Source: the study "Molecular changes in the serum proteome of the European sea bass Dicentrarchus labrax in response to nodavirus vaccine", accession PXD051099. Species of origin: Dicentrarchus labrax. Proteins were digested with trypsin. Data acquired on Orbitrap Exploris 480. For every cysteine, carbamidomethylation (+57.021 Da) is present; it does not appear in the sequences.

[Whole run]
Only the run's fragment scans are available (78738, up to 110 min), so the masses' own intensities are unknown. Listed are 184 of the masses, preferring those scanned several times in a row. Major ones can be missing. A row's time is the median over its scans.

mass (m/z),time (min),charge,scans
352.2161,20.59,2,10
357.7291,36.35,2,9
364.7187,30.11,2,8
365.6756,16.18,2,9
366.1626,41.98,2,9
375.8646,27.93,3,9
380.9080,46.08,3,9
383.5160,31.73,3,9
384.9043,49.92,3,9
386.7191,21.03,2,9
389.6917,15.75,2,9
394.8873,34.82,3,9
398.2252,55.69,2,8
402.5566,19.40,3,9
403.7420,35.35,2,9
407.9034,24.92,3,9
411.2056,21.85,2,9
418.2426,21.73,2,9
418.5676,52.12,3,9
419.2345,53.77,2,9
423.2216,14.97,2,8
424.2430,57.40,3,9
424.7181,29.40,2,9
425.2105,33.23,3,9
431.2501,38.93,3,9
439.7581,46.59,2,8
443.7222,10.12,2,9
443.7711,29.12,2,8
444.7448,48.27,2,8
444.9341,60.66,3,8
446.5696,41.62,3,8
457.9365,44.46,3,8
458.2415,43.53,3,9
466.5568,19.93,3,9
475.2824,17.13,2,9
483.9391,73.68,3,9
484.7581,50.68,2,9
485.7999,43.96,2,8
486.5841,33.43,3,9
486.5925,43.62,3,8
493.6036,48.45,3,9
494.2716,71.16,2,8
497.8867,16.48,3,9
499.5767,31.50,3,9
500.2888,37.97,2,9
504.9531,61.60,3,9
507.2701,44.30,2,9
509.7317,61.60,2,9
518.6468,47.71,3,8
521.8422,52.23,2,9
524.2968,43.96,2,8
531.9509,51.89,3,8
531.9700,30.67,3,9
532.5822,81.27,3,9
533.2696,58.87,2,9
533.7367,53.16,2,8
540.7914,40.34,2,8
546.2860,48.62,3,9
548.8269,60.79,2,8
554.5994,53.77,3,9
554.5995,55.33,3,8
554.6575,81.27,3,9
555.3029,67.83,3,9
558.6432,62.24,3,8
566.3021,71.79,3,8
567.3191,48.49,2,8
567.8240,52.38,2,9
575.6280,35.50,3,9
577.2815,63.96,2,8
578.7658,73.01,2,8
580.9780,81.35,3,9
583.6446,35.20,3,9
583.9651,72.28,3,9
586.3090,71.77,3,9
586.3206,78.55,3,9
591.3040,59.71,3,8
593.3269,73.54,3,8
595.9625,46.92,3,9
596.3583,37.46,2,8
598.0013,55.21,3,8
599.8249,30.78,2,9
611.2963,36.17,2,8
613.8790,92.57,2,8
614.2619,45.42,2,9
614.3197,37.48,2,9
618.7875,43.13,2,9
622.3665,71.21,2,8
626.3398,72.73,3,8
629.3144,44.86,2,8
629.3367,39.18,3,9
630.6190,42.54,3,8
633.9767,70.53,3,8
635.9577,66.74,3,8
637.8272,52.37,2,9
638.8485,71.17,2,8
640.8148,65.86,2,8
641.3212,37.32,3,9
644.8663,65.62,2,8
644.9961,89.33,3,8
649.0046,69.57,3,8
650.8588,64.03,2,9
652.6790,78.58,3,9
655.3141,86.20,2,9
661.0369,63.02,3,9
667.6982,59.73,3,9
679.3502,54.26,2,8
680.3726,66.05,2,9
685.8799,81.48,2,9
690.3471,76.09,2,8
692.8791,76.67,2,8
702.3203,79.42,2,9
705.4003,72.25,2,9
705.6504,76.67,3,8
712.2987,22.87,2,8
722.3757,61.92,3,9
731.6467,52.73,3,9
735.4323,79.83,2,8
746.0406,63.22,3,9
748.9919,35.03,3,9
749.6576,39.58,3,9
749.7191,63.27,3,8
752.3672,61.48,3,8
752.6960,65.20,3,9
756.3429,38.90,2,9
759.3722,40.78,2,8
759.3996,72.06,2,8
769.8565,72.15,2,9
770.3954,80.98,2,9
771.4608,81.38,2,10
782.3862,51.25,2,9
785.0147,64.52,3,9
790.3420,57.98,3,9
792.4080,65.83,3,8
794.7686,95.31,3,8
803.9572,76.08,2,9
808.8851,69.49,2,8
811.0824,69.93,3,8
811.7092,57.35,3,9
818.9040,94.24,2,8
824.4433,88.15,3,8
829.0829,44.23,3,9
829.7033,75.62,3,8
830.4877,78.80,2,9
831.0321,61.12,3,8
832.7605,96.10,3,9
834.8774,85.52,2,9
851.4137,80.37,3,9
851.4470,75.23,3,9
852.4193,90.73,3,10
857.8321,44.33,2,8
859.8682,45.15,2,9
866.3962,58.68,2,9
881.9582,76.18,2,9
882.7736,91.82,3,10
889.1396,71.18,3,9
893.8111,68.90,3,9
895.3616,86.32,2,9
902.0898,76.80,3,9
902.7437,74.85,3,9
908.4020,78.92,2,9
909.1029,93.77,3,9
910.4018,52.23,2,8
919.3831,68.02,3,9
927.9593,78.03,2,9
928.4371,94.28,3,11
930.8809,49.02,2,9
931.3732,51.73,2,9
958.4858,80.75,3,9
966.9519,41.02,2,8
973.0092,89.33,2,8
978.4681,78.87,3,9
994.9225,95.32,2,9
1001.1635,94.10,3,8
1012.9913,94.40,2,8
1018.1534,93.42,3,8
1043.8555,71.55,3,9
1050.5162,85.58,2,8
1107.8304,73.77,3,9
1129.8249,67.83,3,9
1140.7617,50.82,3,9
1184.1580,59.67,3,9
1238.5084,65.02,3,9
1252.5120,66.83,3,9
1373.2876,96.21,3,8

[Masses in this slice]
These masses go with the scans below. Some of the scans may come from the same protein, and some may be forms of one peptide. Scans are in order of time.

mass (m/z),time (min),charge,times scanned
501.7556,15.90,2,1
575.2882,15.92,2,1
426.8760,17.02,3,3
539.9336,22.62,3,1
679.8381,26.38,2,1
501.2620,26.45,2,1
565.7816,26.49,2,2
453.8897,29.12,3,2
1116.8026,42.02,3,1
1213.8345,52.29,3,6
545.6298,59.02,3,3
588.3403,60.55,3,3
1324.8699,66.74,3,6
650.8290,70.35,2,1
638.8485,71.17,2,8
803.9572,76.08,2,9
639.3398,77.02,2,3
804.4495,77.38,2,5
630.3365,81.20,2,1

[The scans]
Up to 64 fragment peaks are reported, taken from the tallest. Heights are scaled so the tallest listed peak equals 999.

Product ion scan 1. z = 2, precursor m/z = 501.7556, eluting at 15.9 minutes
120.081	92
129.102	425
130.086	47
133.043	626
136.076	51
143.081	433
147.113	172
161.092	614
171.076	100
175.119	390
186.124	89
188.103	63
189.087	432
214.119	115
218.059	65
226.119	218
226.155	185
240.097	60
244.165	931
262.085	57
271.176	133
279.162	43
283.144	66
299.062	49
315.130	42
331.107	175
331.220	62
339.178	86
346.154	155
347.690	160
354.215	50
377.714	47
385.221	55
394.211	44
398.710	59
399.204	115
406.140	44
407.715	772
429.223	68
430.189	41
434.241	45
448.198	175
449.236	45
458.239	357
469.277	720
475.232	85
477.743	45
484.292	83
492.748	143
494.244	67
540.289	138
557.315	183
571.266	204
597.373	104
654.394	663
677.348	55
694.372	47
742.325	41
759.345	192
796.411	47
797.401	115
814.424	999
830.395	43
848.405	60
Possible sequences:
  STCGKPQPK | very strong
Protein: trypsin (A0A8C4NXA2)
Interpreted peaks:
147.113: y1
244.165: y2
469.277: y4
597.373: y5
654.394: y6
814.424: y7
407.715: y7^2+
458.239: y8^2+
189.087: b2
406.140: b4
759.345: b7
129.102: y1-H2O
130.086: y1-NH3
226.155: y2-H2O
354.215: y3-H2O
797.401: y7-NH3
399.204: y7-NH3^2+
449.236: y8-H2O^2+
171.076: b2-H2O
331.107: b3-H2O
742.325: b7-NH3
161.092: a2
492.748: precursor-H2O^2+
186.124: int(GK)
218.059: int(CG)
226.119: int(PQ)
262.085: int(TC)
346.154: int(CGK)
133.043: C(cam) immonium

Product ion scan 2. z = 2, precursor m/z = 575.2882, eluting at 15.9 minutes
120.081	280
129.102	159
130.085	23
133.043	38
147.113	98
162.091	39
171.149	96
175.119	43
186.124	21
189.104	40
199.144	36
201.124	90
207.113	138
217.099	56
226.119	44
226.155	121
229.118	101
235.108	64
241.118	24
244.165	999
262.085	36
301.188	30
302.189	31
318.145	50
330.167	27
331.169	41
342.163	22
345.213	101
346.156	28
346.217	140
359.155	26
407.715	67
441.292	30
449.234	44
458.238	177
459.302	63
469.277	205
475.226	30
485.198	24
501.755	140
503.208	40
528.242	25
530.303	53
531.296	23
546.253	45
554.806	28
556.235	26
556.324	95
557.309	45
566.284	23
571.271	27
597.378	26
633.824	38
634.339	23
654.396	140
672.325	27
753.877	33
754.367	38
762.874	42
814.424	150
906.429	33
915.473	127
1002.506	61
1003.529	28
Relative to scan 1, the neutral mass is about 147.07 Da heavier. Recurring here: scan 1's y1, y2, y4, y5, y6, y7, y7^2+ and y8^2+.
Possible sequences:
  FSTCGKPQPK | very strong
Protein: trypsin (A0A8C4NXA2)
Interpreted peaks:
147.113: y1
244.165: y2
469.277: y4
597.378: y5
654.396: y6
814.424: y7
407.715: y7^2+
915.473: y8
458.238: y8^2+
1002.506: y9
501.755: y9^2+
235.108: b2
129.102: y1-H2O
130.085: y1-NH3
226.155: y2-H2O
449.234: y8-H2O^2+
217.099: b2-H2O
318.145: b3-H2O
207.113: a2
566.284: precursor-H2O^2+
186.124: int(GK)
226.119: int(PQ)
262.085: int(TC)
346.156: int(CGK)
120.081: F immonium
133.043: C(cam) immonium

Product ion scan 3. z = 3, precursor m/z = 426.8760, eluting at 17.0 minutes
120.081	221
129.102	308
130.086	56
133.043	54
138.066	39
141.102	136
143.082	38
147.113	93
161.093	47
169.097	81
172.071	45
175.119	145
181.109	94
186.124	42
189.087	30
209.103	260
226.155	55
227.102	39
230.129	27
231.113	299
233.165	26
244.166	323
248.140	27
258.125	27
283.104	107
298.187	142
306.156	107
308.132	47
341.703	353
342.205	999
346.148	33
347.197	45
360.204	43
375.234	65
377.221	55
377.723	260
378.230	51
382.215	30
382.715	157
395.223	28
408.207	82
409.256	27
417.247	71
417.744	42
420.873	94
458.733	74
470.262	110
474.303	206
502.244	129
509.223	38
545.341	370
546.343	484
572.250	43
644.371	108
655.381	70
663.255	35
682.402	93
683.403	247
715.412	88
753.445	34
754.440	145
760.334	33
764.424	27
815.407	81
Possible sequences:
  QFSTCGKPQ[+0.9840]PK | very strong
Protein: trypsin (A0A8C4NXA2)
Interpreted peaks:
147.113: y1
244.166: y2
470.262: y4
655.381: y6
815.407: y7
408.207: y7^2+
458.733: y8^2+
306.156: y8^3+
502.244: y9^2+
129.102: y1-H2O
130.086: y1-NH3
226.155: y2-H2O
258.125: b2-H2O
663.255: b6-H2O
509.223: b9-H2O^2+
248.140: a2
420.873: precursor-H2O^3+
120.081: F immonium
133.043: C(cam) immonium

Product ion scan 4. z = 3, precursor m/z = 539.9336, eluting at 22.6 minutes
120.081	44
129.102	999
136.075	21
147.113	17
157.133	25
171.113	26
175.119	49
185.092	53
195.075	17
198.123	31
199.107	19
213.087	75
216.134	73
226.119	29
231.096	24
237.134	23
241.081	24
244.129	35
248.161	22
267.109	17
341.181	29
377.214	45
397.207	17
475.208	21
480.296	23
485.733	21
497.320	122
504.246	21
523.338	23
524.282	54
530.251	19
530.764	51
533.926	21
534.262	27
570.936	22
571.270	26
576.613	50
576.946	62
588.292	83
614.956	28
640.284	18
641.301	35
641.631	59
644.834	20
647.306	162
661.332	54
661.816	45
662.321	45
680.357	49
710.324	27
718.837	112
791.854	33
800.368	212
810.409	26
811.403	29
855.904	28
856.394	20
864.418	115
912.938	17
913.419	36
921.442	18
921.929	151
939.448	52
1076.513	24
Possible sequences:
  EEAIVHENYRETK | strong
Protein: trypsin (A0A8C4NXA2)
Interpreted peaks:
147.113: y1
248.161: y2
810.409: y6
939.448: y7
1076.513: y8
588.292: y9^2+
644.834: y10^2+
680.357: y11^2+
129.102: y1-H2O
921.442: y7-H2O
530.251: y8-NH3^2+
241.081: b2-H2O
661.332: b6-H2O
231.096: a2
533.926: precursor-H2O^3+
534.262: precursor-NH3^3+
136.075: Y immonium

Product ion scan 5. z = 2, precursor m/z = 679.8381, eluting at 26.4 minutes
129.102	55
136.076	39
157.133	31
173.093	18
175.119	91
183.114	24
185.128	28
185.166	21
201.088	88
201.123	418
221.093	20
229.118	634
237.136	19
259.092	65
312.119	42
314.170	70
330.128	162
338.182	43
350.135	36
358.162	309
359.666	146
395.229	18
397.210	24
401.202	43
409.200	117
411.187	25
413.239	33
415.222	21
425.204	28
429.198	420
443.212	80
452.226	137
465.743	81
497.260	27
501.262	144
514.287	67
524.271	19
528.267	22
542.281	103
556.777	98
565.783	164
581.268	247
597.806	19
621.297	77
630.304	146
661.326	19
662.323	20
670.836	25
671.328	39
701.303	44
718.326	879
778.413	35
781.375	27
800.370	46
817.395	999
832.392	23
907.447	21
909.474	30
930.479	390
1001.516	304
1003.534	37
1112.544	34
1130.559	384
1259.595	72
Possible sequences:
  VEEAIVHENYR | very strong
Protein: trypsin (A0A8C4NXA2)
Interpreted peaks:
175.119: y1
338.182: y2
452.226: y3
581.268: y4
718.326: y5
359.666: y5^2+
817.395: y6
409.200: y6^2+
930.479: y7
465.743: y7^2+
1001.516: y8
501.262: y8^2+
1130.559: y9
565.783: y9^2+
1259.595: y10
630.304: y10^2+
229.118: b2
358.162: b3
429.198: b4
542.281: b5
778.413: b7
907.447: b8
701.303: y5-NH3
800.370: y6-NH3
1112.544: y9-H2O
556.777: y9-H2O^2+
621.297: y10-H2O^2+
411.187: b4-H2O
524.271: b5-H2O
201.123: a2
401.202: a4
514.287: a5
670.836: precursor-H2O^2+
671.328: precursor-NH3^2+
157.133: int(AI-CO)
173.093: int(EA-CO)
185.128: int(AI)
201.088: int(EA)
237.136: int(VH)
259.092: int(EE)
312.119: int(EEA-H2O)
314.170: int(EAI)
330.128: int(EEA)
413.239: int(EAIV)
443.212: int(EEAI)
136.076: Y immonium

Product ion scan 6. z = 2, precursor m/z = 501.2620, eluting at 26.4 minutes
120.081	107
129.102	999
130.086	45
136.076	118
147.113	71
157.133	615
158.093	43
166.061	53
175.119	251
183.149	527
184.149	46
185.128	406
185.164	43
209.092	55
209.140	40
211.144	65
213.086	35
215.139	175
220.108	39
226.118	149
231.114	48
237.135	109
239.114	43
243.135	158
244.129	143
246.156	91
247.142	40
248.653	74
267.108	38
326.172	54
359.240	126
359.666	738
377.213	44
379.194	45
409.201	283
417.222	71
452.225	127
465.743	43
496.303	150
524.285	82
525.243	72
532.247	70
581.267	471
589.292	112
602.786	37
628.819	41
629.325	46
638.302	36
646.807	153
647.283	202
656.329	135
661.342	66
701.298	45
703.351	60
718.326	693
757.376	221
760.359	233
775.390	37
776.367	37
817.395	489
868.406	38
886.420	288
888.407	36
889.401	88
Against scan 5, this peptide measures about 357.15 Da lighter. Shared peaks include that scan's y1, y3, y4, y5, y5^2+, y6, y6^2+ and y7^2+. Shifted by that mass: scan 5's b5 to 185.128 (b2 here).
Possible sequences:
  AIVHENYR | very strong
Protein: trypsin (A0A8C4NXA2)
Interpreted peaks:
175.119: y1
452.225: y3
581.267: y4
718.326: y5
359.666: y5^2+
817.395: y6
409.201: y6^2+
465.743: y7^2+
185.128: b2
158.093: y1-NH3
701.298: y5-NH3
157.133: a2
209.140: int(VH-CO)
237.135: int(VH)
239.114: int(HE-CO)
267.108: int(HE)
136.076: Y immonium

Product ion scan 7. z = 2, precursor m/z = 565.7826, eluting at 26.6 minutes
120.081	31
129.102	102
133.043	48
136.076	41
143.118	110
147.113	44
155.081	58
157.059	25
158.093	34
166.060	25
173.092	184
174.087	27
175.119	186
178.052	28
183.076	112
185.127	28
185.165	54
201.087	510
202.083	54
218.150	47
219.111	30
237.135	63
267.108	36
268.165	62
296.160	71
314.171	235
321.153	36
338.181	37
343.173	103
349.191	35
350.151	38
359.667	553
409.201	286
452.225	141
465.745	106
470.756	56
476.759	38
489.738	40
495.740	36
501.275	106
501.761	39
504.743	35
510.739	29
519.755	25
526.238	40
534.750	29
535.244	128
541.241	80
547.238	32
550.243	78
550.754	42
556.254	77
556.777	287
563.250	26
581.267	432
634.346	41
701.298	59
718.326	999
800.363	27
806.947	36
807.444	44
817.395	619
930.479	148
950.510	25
Relative to scan 6, this peptide measures about 129.04 Da heavier. The peaks in common include scan 6's y1, y3, y4, y5, y5^2+, y6, y6^2+ and y7^2+. Shifted by that mass: that scan's b2 to 314.171 (b3 here).
Possible sequences:
  EAIVHENYR | very strong
Protein: trypsin (A0A8C4NXA2)
Interpreted peaks:
175.119: y1
338.181: y2
452.225: y3
581.267: y4
718.326: y5
359.667: y5^2+
817.395: y6
409.201: y6^2+
930.479: y7
465.745: y7^2+
201.087: b2
314.171: b3
158.093: y1-NH3
321.153: y2-NH3
701.298: y5-NH3
800.363: y6-NH3
183.076: b2-H2O
296.160: b3-H2O
173.092: a2
556.777: precursor-H2O^2+
185.127: int(AI)
237.135: int(VH)
267.108: int(HE)
136.076: Y immonium

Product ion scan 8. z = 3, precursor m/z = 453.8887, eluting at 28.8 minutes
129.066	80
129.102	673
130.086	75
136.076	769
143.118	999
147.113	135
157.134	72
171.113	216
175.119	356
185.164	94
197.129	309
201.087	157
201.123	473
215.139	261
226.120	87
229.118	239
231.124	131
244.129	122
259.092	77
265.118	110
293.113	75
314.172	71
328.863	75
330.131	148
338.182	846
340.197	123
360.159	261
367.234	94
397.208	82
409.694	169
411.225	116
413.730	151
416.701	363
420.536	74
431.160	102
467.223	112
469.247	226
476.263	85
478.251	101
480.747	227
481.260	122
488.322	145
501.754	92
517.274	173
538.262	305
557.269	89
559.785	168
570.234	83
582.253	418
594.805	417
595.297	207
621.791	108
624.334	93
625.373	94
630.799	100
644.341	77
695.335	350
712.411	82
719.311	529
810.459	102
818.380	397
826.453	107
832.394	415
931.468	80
Relative to scan 5, this peptide measures about 0.98 Da heavier. The peaks in common include scan 5's b2, y1 and y2. Shifted by that mass, divided by the ion's charge: that scan's y4 to 582.253, y5 to 719.311, y5^2+ to 360.159, y6 to 818.380, y6^2+ to 409.694.
Possible sequences:
  VEEAIVHEN[+0.9840]YR | very strong
Protein: trypsin (A0A8C4NXA2)
Interpreted peaks:
175.119: y1
338.182: y2
582.253: y4
719.311: y5
360.159: y5^2+
818.380: y6
409.694: y6^2+
931.468: y7
501.754: y8^2+
630.799: y10^2+
229.118: b2
557.269: y9-H2O^2+
621.791: y10-H2O^2+
201.123: a2
314.172: int(EAI)
330.131: int(EEA)
136.076: Y immonium

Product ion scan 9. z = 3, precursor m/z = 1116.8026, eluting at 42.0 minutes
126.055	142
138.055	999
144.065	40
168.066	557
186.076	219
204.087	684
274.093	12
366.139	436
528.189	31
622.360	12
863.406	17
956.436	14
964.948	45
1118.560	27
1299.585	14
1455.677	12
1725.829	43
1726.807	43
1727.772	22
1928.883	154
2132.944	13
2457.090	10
Possible sequences: none found

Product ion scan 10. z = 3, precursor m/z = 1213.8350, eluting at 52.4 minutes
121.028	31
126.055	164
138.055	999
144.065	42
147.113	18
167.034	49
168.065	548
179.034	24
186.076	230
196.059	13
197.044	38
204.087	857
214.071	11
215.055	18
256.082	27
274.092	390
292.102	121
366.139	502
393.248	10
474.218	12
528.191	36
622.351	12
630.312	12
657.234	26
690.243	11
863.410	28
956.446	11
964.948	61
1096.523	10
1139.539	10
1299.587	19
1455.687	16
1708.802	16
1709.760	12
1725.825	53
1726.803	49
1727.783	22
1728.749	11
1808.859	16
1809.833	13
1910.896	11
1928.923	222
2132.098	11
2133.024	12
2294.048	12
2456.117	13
Possible sequences:
  LSGTDGVCAN[+1913.6770]ETQFVK | strong
Protein: trypsin (A0A8C4NXA2)
Interpreted peaks:
147.113: y1
393.248: y3
622.351: y5
1096.523: y9
474.218: b5
630.312: b7
138.055: ox HexNAc fragment
144.065: ox HexNAc fragment
168.065: ox HexNAc-2H2O
186.076: ox HexNAc-H2O
204.087: ox HexNAc
274.092: ox NeuAc-H2O
292.102: ox NeuAc
366.139: ox HexHexNAc
528.191: ox Hex2HexNAc
657.234: ox HexHexNAcNeuAc
863.410: Y0^2+
964.948: Y1^2+
1725.825: Y0
1928.923: Y1
2294.048: Y3
2456.117: Y4

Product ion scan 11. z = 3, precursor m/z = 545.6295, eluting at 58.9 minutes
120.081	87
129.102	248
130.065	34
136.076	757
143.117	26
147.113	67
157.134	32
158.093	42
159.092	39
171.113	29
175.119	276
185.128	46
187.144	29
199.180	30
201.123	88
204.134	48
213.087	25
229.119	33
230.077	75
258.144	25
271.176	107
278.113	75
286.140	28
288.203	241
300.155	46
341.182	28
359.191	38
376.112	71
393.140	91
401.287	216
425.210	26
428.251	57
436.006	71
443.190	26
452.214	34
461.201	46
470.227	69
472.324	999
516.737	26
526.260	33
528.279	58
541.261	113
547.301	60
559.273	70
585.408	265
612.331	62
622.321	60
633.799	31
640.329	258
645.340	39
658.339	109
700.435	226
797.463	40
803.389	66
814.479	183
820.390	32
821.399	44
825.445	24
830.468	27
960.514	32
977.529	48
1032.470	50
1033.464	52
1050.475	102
Possible sequences:
  ETKEAVYNDIALLR | very strong
Protein: trypsin (A0A8C4NXA2)
Interpreted peaks:
175.119: y1
288.203: y2
401.287: y3
472.324: y4
585.408: y5
700.435: y6
814.479: y7
359.191: b3
559.273: b5
658.339: b6
821.399: b7
1050.475: b9
158.093: y1-NH3
271.176: y2-NH3
960.514: y8-NH3
213.087: b2-H2O
341.182: b3-H2O
470.227: b4-H2O
541.261: b5-H2O
640.329: b6-H2O
803.389: b7-H2O
1032.470: b9-H2O
516.737: b9-H2O^2+
143.117: int(AV-CO)
157.134: int(IA-CO)
171.113: int(AV)
185.128: int(IA)
201.123: int(DI-CO)
229.119: int(DI)
230.077: int(ND)
258.144: int(KE)
278.113: int(YN)
300.155: int(EAV)
393.140: int(YND)
428.251: int(KEAV)
136.076: Y immonium

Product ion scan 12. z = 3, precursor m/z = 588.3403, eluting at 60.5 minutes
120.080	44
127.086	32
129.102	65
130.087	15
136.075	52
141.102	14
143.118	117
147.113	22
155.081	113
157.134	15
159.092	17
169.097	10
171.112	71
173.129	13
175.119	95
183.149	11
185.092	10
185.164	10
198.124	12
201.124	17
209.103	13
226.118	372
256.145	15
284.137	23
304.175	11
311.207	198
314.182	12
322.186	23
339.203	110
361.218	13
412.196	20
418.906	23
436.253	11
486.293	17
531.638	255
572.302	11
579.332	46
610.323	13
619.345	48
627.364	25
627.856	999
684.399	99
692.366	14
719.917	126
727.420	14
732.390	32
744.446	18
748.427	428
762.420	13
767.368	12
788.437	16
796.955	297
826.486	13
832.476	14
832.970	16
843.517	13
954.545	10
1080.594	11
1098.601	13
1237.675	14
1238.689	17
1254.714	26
Possible sequences:
  VAPGAIPWQVSVQVRR | very strong
Protein: trypsin (A0A8C4NXA2)
Interpreted peaks:
175.119: y1
744.446: y6
843.517: y7
486.293: y8^2+
579.332: y9^2+
1254.714: y10
627.856: y10^2+
684.399: y11^2+
719.917: y12^2+
748.427: y13^2+
796.955: y14^2+
531.638: y14^3+
832.476: y15^2+
171.112: b2
727.420: y6-NH3
826.486: y7-NH3
954.545: y8-NH3
1237.675: y10-NH3
619.345: y10-NH3^2+
788.437: y14-NH3^2+
143.118: a2
127.086: int(PG-CO)
141.102: int(AP-CO)
155.081: int(PG)
169.097: int(AP)
226.118: int(APG)
256.145: int(PW-CO)
284.137: int(PW)
339.203: int(PGAI)
412.196: int(PWQ)
436.253: int(PGAIP)
159.092: W immonium
1238.689: y10-NH3 iso1

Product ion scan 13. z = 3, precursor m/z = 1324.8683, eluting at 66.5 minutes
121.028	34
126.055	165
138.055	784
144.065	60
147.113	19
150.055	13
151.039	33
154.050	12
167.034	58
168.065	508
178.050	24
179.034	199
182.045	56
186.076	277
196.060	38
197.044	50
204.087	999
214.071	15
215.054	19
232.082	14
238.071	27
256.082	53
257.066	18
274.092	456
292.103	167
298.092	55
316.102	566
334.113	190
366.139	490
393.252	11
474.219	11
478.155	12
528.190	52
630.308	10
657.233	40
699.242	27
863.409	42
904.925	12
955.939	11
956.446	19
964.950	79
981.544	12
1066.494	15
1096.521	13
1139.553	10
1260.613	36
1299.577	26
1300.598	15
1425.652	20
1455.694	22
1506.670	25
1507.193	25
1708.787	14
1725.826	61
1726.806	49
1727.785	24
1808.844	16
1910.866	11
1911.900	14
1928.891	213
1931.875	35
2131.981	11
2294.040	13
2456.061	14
Possible sequences:
  LSGTDGVCAN[+2245.7990]ETQFVK selected as M+1 | strong
Protein: trypsin (A0A8C4NXA2)
Interpreted peaks:
147.113: y1
393.252: y3
474.219: b5
630.308: b7
138.055: ox HexNAc fragment
144.065: ox HexNAc fragment
168.065: ox HexNAc-2H2O
186.076: ox HexNAc-H2O
204.087: ox HexNAc
274.092: ox NeuAc-H2O
292.103: ox NeuAc
366.139: ox HexHexNAc
528.190: ox Hex2HexNAc
657.233: ox HexHexNAcNeuAc
863.409: Y0^2+
964.950: Y1^2+
1066.494: Y2^2+
1928.891: Y1
2131.981: Y2
2456.061: Y4

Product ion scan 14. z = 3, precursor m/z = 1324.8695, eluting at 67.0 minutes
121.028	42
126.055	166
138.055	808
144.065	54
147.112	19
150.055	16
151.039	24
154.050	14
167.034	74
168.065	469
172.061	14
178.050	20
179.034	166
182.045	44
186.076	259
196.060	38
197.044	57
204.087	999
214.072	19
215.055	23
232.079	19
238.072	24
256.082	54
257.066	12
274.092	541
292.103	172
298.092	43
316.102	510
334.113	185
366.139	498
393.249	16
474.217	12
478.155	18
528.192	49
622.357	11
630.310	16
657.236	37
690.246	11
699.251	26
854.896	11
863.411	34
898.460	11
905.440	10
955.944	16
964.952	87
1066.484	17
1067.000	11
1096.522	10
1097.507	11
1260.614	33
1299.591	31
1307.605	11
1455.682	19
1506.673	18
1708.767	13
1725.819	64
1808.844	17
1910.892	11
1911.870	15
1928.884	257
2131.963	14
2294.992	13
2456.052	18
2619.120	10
Possible sequences:
  LSGTDGVCAN[+2245.7990]ETQFVK selected as M+1 | strong
Protein: trypsin (A0A8C4NXA2)
Interpreted peaks:
147.112: y1
393.249: y3
622.357: y5
1096.522: y9
474.217: b5
630.310: b7
138.055: ox HexNAc fragment
144.065: ox HexNAc fragment
168.065: ox HexNAc-2H2O
186.076: ox HexNAc-H2O
204.087: ox HexNAc
274.092: ox NeuAc-H2O
292.103: ox NeuAc
366.139: ox HexHexNAc
528.192: ox Hex2HexNAc
657.236: ox HexHexNAcNeuAc
863.411: Y0^2+
964.952: Y1^2+
1066.484: Y2^2+
1725.819: Y0
1928.884: Y1
2131.963: Y2
2456.052: Y4

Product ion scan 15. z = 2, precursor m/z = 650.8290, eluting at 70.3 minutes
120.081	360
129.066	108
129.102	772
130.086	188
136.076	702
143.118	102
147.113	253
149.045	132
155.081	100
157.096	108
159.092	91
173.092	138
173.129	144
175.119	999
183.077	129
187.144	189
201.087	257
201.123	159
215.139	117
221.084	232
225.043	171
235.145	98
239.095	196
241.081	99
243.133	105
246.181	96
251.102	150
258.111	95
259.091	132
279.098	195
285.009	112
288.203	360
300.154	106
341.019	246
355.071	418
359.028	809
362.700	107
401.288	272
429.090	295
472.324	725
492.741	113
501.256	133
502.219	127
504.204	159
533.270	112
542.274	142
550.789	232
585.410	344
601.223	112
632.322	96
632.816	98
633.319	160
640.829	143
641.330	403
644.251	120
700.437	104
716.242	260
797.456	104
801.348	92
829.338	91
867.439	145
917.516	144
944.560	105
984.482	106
Possible sequences: unassigned

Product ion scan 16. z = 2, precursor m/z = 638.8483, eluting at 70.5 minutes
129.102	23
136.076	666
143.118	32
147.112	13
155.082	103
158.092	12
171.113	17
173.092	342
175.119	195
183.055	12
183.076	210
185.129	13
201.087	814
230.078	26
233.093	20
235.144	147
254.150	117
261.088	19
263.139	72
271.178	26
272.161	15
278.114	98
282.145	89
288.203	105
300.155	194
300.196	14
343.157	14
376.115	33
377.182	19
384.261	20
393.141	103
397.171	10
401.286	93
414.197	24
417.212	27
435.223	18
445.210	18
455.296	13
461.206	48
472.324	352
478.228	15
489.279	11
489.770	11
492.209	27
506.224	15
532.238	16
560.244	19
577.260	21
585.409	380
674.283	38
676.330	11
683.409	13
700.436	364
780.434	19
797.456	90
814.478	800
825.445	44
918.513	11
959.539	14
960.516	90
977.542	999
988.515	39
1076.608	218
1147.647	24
Compared with scan 11, this peptide measures about 358.18 Da lighter. Recurring here: scan 11's y1, y2, y3, y4, y5, y6 and y7. Shifted by that mass: that scan's b5 to 201.087 (b2 here), b6 to 300.155 (b3 here).
Possible sequences:
  EAVYNDIALLR | very strong
Protein: trypsin (A0A8C4NXA2)
Interpreted peaks:
175.119: y1
288.203: y2
401.286: y3
472.324: y4
585.409: y5
700.436: y6
814.478: y7
977.542: y8
489.279: y8^2+
1076.608: y9
1147.647: y10
201.087: b2
300.155: b3
577.260: b5
158.092: y1-NH3
271.178: y2-NH3
384.261: y3-NH3
455.296: y4-NH3
683.409: y6-NH3
797.456: y7-NH3
959.539: y8-H2O
960.516: y8-NH3
183.076: b2-H2O
282.145: b3-H2O
445.210: b4-H2O
674.283: b6-H2O
173.092: a2
272.161: a3
143.118: int(AV-CO)
171.113: int(AV)
185.129: int(IA)
230.078: int(ND)
235.144: int(VY-CO)
263.139: int(VY)
278.114: int(YN)
377.182: int(VYN)
393.141: int(YND)
414.197: int(NDIA)
492.209: int(VYND)
506.224: int(YNDI)
136.076: Y immonium

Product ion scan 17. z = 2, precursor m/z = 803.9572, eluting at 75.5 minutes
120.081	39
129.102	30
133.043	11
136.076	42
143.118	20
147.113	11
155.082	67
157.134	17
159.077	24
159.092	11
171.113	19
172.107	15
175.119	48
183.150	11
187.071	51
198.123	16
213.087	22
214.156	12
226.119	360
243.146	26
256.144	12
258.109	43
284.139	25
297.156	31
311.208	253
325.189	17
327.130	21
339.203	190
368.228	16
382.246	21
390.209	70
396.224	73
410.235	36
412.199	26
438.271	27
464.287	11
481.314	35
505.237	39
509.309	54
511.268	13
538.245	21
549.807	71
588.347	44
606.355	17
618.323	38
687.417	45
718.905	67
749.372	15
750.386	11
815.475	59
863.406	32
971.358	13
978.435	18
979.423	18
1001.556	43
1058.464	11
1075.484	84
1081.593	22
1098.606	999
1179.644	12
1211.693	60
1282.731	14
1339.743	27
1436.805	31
Compared with scan 12, this peptide measures about 156.10 Da lighter. Recurring here: that scan's b2 and y1. Shifted by that mass, divided by the ion's charge: scan 12's y6 to 588.347 (y5 here), y7 to 687.417 (y6 here), y10 to 1098.606 (y9 here), y10^2+ to 549.807 (y9^2+ here), y14^2+ to 718.905 (y13^2+ here).
Possible sequences:
  VAPGAIPWQVSVQVR | very strong
Protein: trypsin (A0A8C4NXA2)
Interpreted peaks:
175.119: y1
588.347: y5
687.417: y6
815.475: y7
1001.556: y8
1098.606: y9
549.807: y9^2+
1211.693: y10
1282.731: y11
1339.743: y12
1436.805: y13
718.905: y13^2+
171.113: b2
325.189: b4
396.224: b5
509.309: b6
143.118: a2
368.228: a5
481.314: a6
155.082: int(PG)
226.119: int(APG)
256.144: int(PW-CO)
284.139: int(PW)
297.156: int(APGA)
339.203: int(PGAI)
412.199: int(PWQ)
511.268: int(PWQV)
159.092: W immonium

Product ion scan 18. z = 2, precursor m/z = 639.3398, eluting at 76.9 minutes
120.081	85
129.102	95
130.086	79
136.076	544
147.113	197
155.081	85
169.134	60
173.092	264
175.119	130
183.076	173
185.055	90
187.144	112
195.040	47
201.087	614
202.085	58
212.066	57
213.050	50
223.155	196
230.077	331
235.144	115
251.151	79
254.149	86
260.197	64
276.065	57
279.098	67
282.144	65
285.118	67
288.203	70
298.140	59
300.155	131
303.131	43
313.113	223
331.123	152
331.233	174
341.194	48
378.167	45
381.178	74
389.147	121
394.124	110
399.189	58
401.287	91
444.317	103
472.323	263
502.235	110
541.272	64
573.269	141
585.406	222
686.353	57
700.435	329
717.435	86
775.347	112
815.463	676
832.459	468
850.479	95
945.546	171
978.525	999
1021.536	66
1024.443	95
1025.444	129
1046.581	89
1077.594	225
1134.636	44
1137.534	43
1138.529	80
Relative to scan 16, the neutral mass is about 0.98 Da heavier. Shared peaks include scan 16's b2, b3, y1, y2, y3, y4, y5 and y6. Shifted by that mass: scan 16's y7 to 815.463, y8 to 978.525, y9 to 1077.594.
Possible sequences:
  EAVYN[+0.9840]DIALLR | very strong
Protein: trypsin (A0A8C4NXA2)
Interpreted peaks:
175.119: y1
288.203: y2
401.287: y3
472.323: y4
585.406: y5
700.435: y6
815.463: y7
978.525: y8
1077.594: y9
201.087: b2
300.155: b3
183.076: b2-H2O
282.144: b3-H2O
173.092: a2
279.098: int(YN[+0.9840])
378.167: int(VYN[+0.9840])
394.124: int(YN[+0.9840]D)
136.076: Y immonium

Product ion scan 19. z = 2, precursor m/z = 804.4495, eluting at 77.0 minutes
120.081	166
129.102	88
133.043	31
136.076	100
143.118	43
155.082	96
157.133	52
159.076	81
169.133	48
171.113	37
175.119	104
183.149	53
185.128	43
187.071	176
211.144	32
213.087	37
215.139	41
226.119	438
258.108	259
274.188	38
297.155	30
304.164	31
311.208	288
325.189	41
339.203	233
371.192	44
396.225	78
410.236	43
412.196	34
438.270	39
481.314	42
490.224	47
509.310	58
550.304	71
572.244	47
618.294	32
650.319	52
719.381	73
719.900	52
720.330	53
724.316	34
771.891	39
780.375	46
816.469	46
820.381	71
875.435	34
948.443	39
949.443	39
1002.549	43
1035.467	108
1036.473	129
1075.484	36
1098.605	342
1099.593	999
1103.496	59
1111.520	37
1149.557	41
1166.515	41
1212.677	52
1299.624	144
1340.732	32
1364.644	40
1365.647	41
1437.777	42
Compared with scan 17, this peptide measures about 0.98 Da heavier. Shared peaks include scan 17's b2, b4, b5, b6 and y1. Moved by the same mass, divided by the ion's charge: that scan's y7 to 816.469, y8 to 1002.549, y9 to 1099.593, y9^2+ to 550.304, y10 to 1212.677.
Possible sequences:
  VAPGAIPWQVSVQ[+0.9840]VR | weak
  VAPGAIPWQ[+0.9840]VSVQVR | weak
Same sequence; the site is what is uncertain.
Protein: trypsin (A0A8C4NXA2)
Interpreted peaks for the leading candidate:
175.119: y1
274.188: y2
816.469: y7
1002.549: y8
1099.593: y9
550.304: y9^2+
1212.677: y10
1340.732: y12
1437.777: y13
171.113: b2
325.189: b4
396.225: b5
509.310: b6
143.118: a2
481.314: a6
226.119: int(APG)
297.155: int(APGA)
339.203: int(PGAI)
412.196: int(PWQ)

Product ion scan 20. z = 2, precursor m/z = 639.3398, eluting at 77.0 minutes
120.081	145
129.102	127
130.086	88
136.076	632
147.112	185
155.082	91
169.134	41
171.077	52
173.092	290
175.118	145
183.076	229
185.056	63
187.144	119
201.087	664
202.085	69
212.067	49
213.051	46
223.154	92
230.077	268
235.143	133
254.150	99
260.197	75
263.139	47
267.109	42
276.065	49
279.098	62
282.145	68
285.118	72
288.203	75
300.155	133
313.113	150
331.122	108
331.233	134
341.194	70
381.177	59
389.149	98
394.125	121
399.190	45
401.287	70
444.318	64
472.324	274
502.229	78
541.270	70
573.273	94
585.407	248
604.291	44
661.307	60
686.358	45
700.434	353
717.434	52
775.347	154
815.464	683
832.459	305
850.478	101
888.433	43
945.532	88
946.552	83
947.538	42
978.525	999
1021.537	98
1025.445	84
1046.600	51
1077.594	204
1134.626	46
Same precursor as scan 18 and at about the same time. The peaks in common include that scan's y2, y3, y4, y5, y6, y7, y8 and y9.
Possible sequences:
  EAVYN[+0.9840]DIALLR | very strong
Protein: trypsin (A0A8C4NXA2)
Interpreted peaks:
175.118: y1
288.203: y2
401.287: y3
472.324: y4
585.407: y5
700.434: y6
815.464: y7
978.525: y8
1077.594: y9
201.087: b2
300.155: b3
183.076: b2-H2O
282.145: b3-H2O
173.092: a2
235.143: int(VY-CO)
263.139: int(VY)
279.098: int(YN[+0.9840])
394.125: int(YN[+0.9840]D)
136.076: Y immonium

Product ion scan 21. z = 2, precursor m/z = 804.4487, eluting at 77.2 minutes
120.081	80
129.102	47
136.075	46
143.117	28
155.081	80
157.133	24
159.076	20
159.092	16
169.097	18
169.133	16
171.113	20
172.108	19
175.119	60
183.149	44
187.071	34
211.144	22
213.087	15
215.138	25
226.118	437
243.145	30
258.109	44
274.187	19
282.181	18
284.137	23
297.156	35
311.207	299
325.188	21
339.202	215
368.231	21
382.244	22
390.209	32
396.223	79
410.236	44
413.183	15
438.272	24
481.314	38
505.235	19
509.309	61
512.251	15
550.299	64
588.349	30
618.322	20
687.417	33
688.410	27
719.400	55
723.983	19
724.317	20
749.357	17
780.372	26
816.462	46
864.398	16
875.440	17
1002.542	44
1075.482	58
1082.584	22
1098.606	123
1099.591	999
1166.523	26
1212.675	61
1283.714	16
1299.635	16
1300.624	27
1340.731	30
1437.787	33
Relative to scan 17, this peptide measures about 0.98 Da heavier. Recurring here: that scan's b2, b4, b5, b6, y1, y5 and y6. Shifted by that mass, divided by the ion's charge: that scan's y7 to 816.462, y8 to 1002.542, y9 to 1099.591, y9^2+ to 550.299, y10 to 1212.675.
Possible sequences:
  VAPGAIPWQ[+0.9840]VSVQVR | strong
Protein: trypsin (A0A8C4NXA2)
Interpreted peaks:
175.119: y1
274.187: y2
588.349: y5
687.417: y6
816.462: y7
1002.542: y8
1099.591: y9
550.299: y9^2+
1212.675: y10
1283.714: y11
1340.731: y12
1437.787: y13
719.400: y13^2+
171.113: b2
325.188: b4
396.223: b5
509.309: b6
143.117: a2
368.231: a5
481.314: a6
155.081: int(PG)
169.097: int(AP)
183.149: int(IP-CO)
211.144: int(IP)
226.118: int(APG)
282.181: int(AIP)
284.137: int(PW)
297.156: int(APGA)
339.202: int(PGAI)
413.183: int(PWQ[+0.9840])
512.251: int(PWQ[+0.9840]V)
159.092: W immonium

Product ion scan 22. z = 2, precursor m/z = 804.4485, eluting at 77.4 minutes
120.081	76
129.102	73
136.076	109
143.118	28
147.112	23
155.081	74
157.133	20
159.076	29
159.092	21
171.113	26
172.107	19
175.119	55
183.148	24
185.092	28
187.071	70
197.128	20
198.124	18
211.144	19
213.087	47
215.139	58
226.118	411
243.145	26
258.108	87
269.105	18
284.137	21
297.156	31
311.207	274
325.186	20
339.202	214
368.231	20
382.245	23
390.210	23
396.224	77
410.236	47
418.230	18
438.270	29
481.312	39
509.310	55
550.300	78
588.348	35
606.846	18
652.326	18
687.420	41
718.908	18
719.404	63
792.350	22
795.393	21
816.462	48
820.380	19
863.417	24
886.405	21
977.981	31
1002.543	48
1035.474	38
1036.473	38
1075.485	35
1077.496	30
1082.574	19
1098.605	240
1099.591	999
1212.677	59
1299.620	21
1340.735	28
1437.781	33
Same precursor as scan 21 and at about the same time. The peaks in common include scan 21's y7, y8, y9, y9^2+, y10, y12, y13 and y13^2+.
Possible sequences:
  VAPGAIPWQ[+0.9840]VSVQVR | very strong
Protein: trypsin (A0A8C4NXA2)
Interpreted peaks:
175.119: y1
588.348: y5
687.420: y6
816.462: y7
1002.543: y8
1099.591: y9
550.300: y9^2+
1212.677: y10
606.846: y10^2+
1340.735: y12
1437.781: y13
719.404: y13^2+
171.113: b2
325.186: b4
396.224: b5
509.310: b6
1082.574: y9-NH3
143.118: a2
368.231: a5
481.312: a6
155.081: int(PG)
183.148: int(IP-CO)
211.144: int(IP)
226.118: int(APG)
297.156: int(APGA)
339.202: int(PGAI)
159.092: W immonium

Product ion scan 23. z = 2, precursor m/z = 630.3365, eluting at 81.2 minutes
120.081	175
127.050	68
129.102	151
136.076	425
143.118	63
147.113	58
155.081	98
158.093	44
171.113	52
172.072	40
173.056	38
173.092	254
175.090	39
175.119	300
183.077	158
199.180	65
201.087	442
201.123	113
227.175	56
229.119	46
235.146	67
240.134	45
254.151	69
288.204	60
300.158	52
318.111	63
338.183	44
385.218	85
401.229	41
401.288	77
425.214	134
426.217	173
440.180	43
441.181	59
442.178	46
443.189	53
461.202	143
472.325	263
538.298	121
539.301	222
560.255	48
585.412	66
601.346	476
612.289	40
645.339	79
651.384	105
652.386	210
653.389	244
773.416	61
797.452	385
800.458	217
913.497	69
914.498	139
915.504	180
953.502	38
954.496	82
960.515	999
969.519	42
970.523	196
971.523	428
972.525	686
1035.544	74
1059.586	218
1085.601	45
Relative to scan 16, the neutral mass is about 17.02 Da lighter. Recurring here: that scan's b2, b3, y1, y2, y3, y4 and y5. Shifted by that mass: that scan's y7 to 797.452, y8 to 960.515, y9 to 1059.586.
Possible sequences:
  EAVYN[-17.0265]DIALLR | moderate
Protein: trypsin (A0A8C4NXA2), if the peptide is right
Interpreted peaks:
175.119: y1
288.204: y2
401.288: y3
472.325: y4
585.412: y5
797.452: y7
960.515: y8
1059.586: y9
201.087: b2
300.158: b3
158.093: y1-NH3
183.077: b2-H2O
173.092: a2
136.076: Y immonium

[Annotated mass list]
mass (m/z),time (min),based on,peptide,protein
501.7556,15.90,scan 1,STCGKPQPK,trypsin (A0A8C4NXA2)
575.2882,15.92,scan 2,FSTCGKPQPK,trypsin (A0A8C4NXA2)
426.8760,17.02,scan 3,QFSTCGKPQ[+0.9840]PK,trypsin (A0A8C4NXA2)
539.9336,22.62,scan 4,EEAIVHENYRETK,trypsin (A0A8C4NXA2)
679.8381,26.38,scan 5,VEEAIVHENYR,trypsin (A0A8C4NXA2)
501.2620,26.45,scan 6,AIVHENYR,trypsin (A0A8C4NXA2)
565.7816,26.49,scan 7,EAIVHENYR,trypsin (A0A8C4NXA2)
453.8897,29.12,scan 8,VEEAIVHEN[+0.9840]YR,trypsin (A0A8C4NXA2)
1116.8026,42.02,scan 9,unassigned,-
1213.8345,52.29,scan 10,LSGTDGVCAN[+1913.6770]ETQFVK,trypsin (A0A8C4NXA2)
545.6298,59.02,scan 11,ETKEAVYNDIALLR,trypsin (A0A8C4NXA2)
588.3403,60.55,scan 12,VAPGAIPWQVSVQVRR,trypsin (A0A8C4NXA2)
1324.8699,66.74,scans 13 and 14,LSGTDGVCAN[+2245.7990]ETQFVK selected as M+1,trypsin (A0A8C4NXA2)
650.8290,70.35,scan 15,unassigned,-
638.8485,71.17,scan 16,EAVYNDIALLR,trypsin (A0A8C4NXA2)
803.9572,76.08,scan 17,VAPGAIPWQVSVQVR,trypsin (A0A8C4NXA2)
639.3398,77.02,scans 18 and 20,EAVYN[+0.9840]DIALLR,trypsin (A0A8C4NXA2)
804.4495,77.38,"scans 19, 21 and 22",VAPGAIPWQ[+0.9840]VSVQVR,trypsin (A0A8C4NXA2)
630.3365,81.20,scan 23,EAVYN[-17.0265]DIALLR (uncertain),"trypsin (A0A8C4NXA2), if the peptide is right"

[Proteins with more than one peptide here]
- Scans 1, 2, 3, 4, 5, 6, 7, 8, 10, 11, 12, 13, 14, 16, 17, 18, 19, 20, 21 and 22: 12 peptides of trypsin (A0A8C4NXA2). These scans cover residues 318-328, 340-355 and 410-450 of its 579 residues. Scan 23 may belong here too.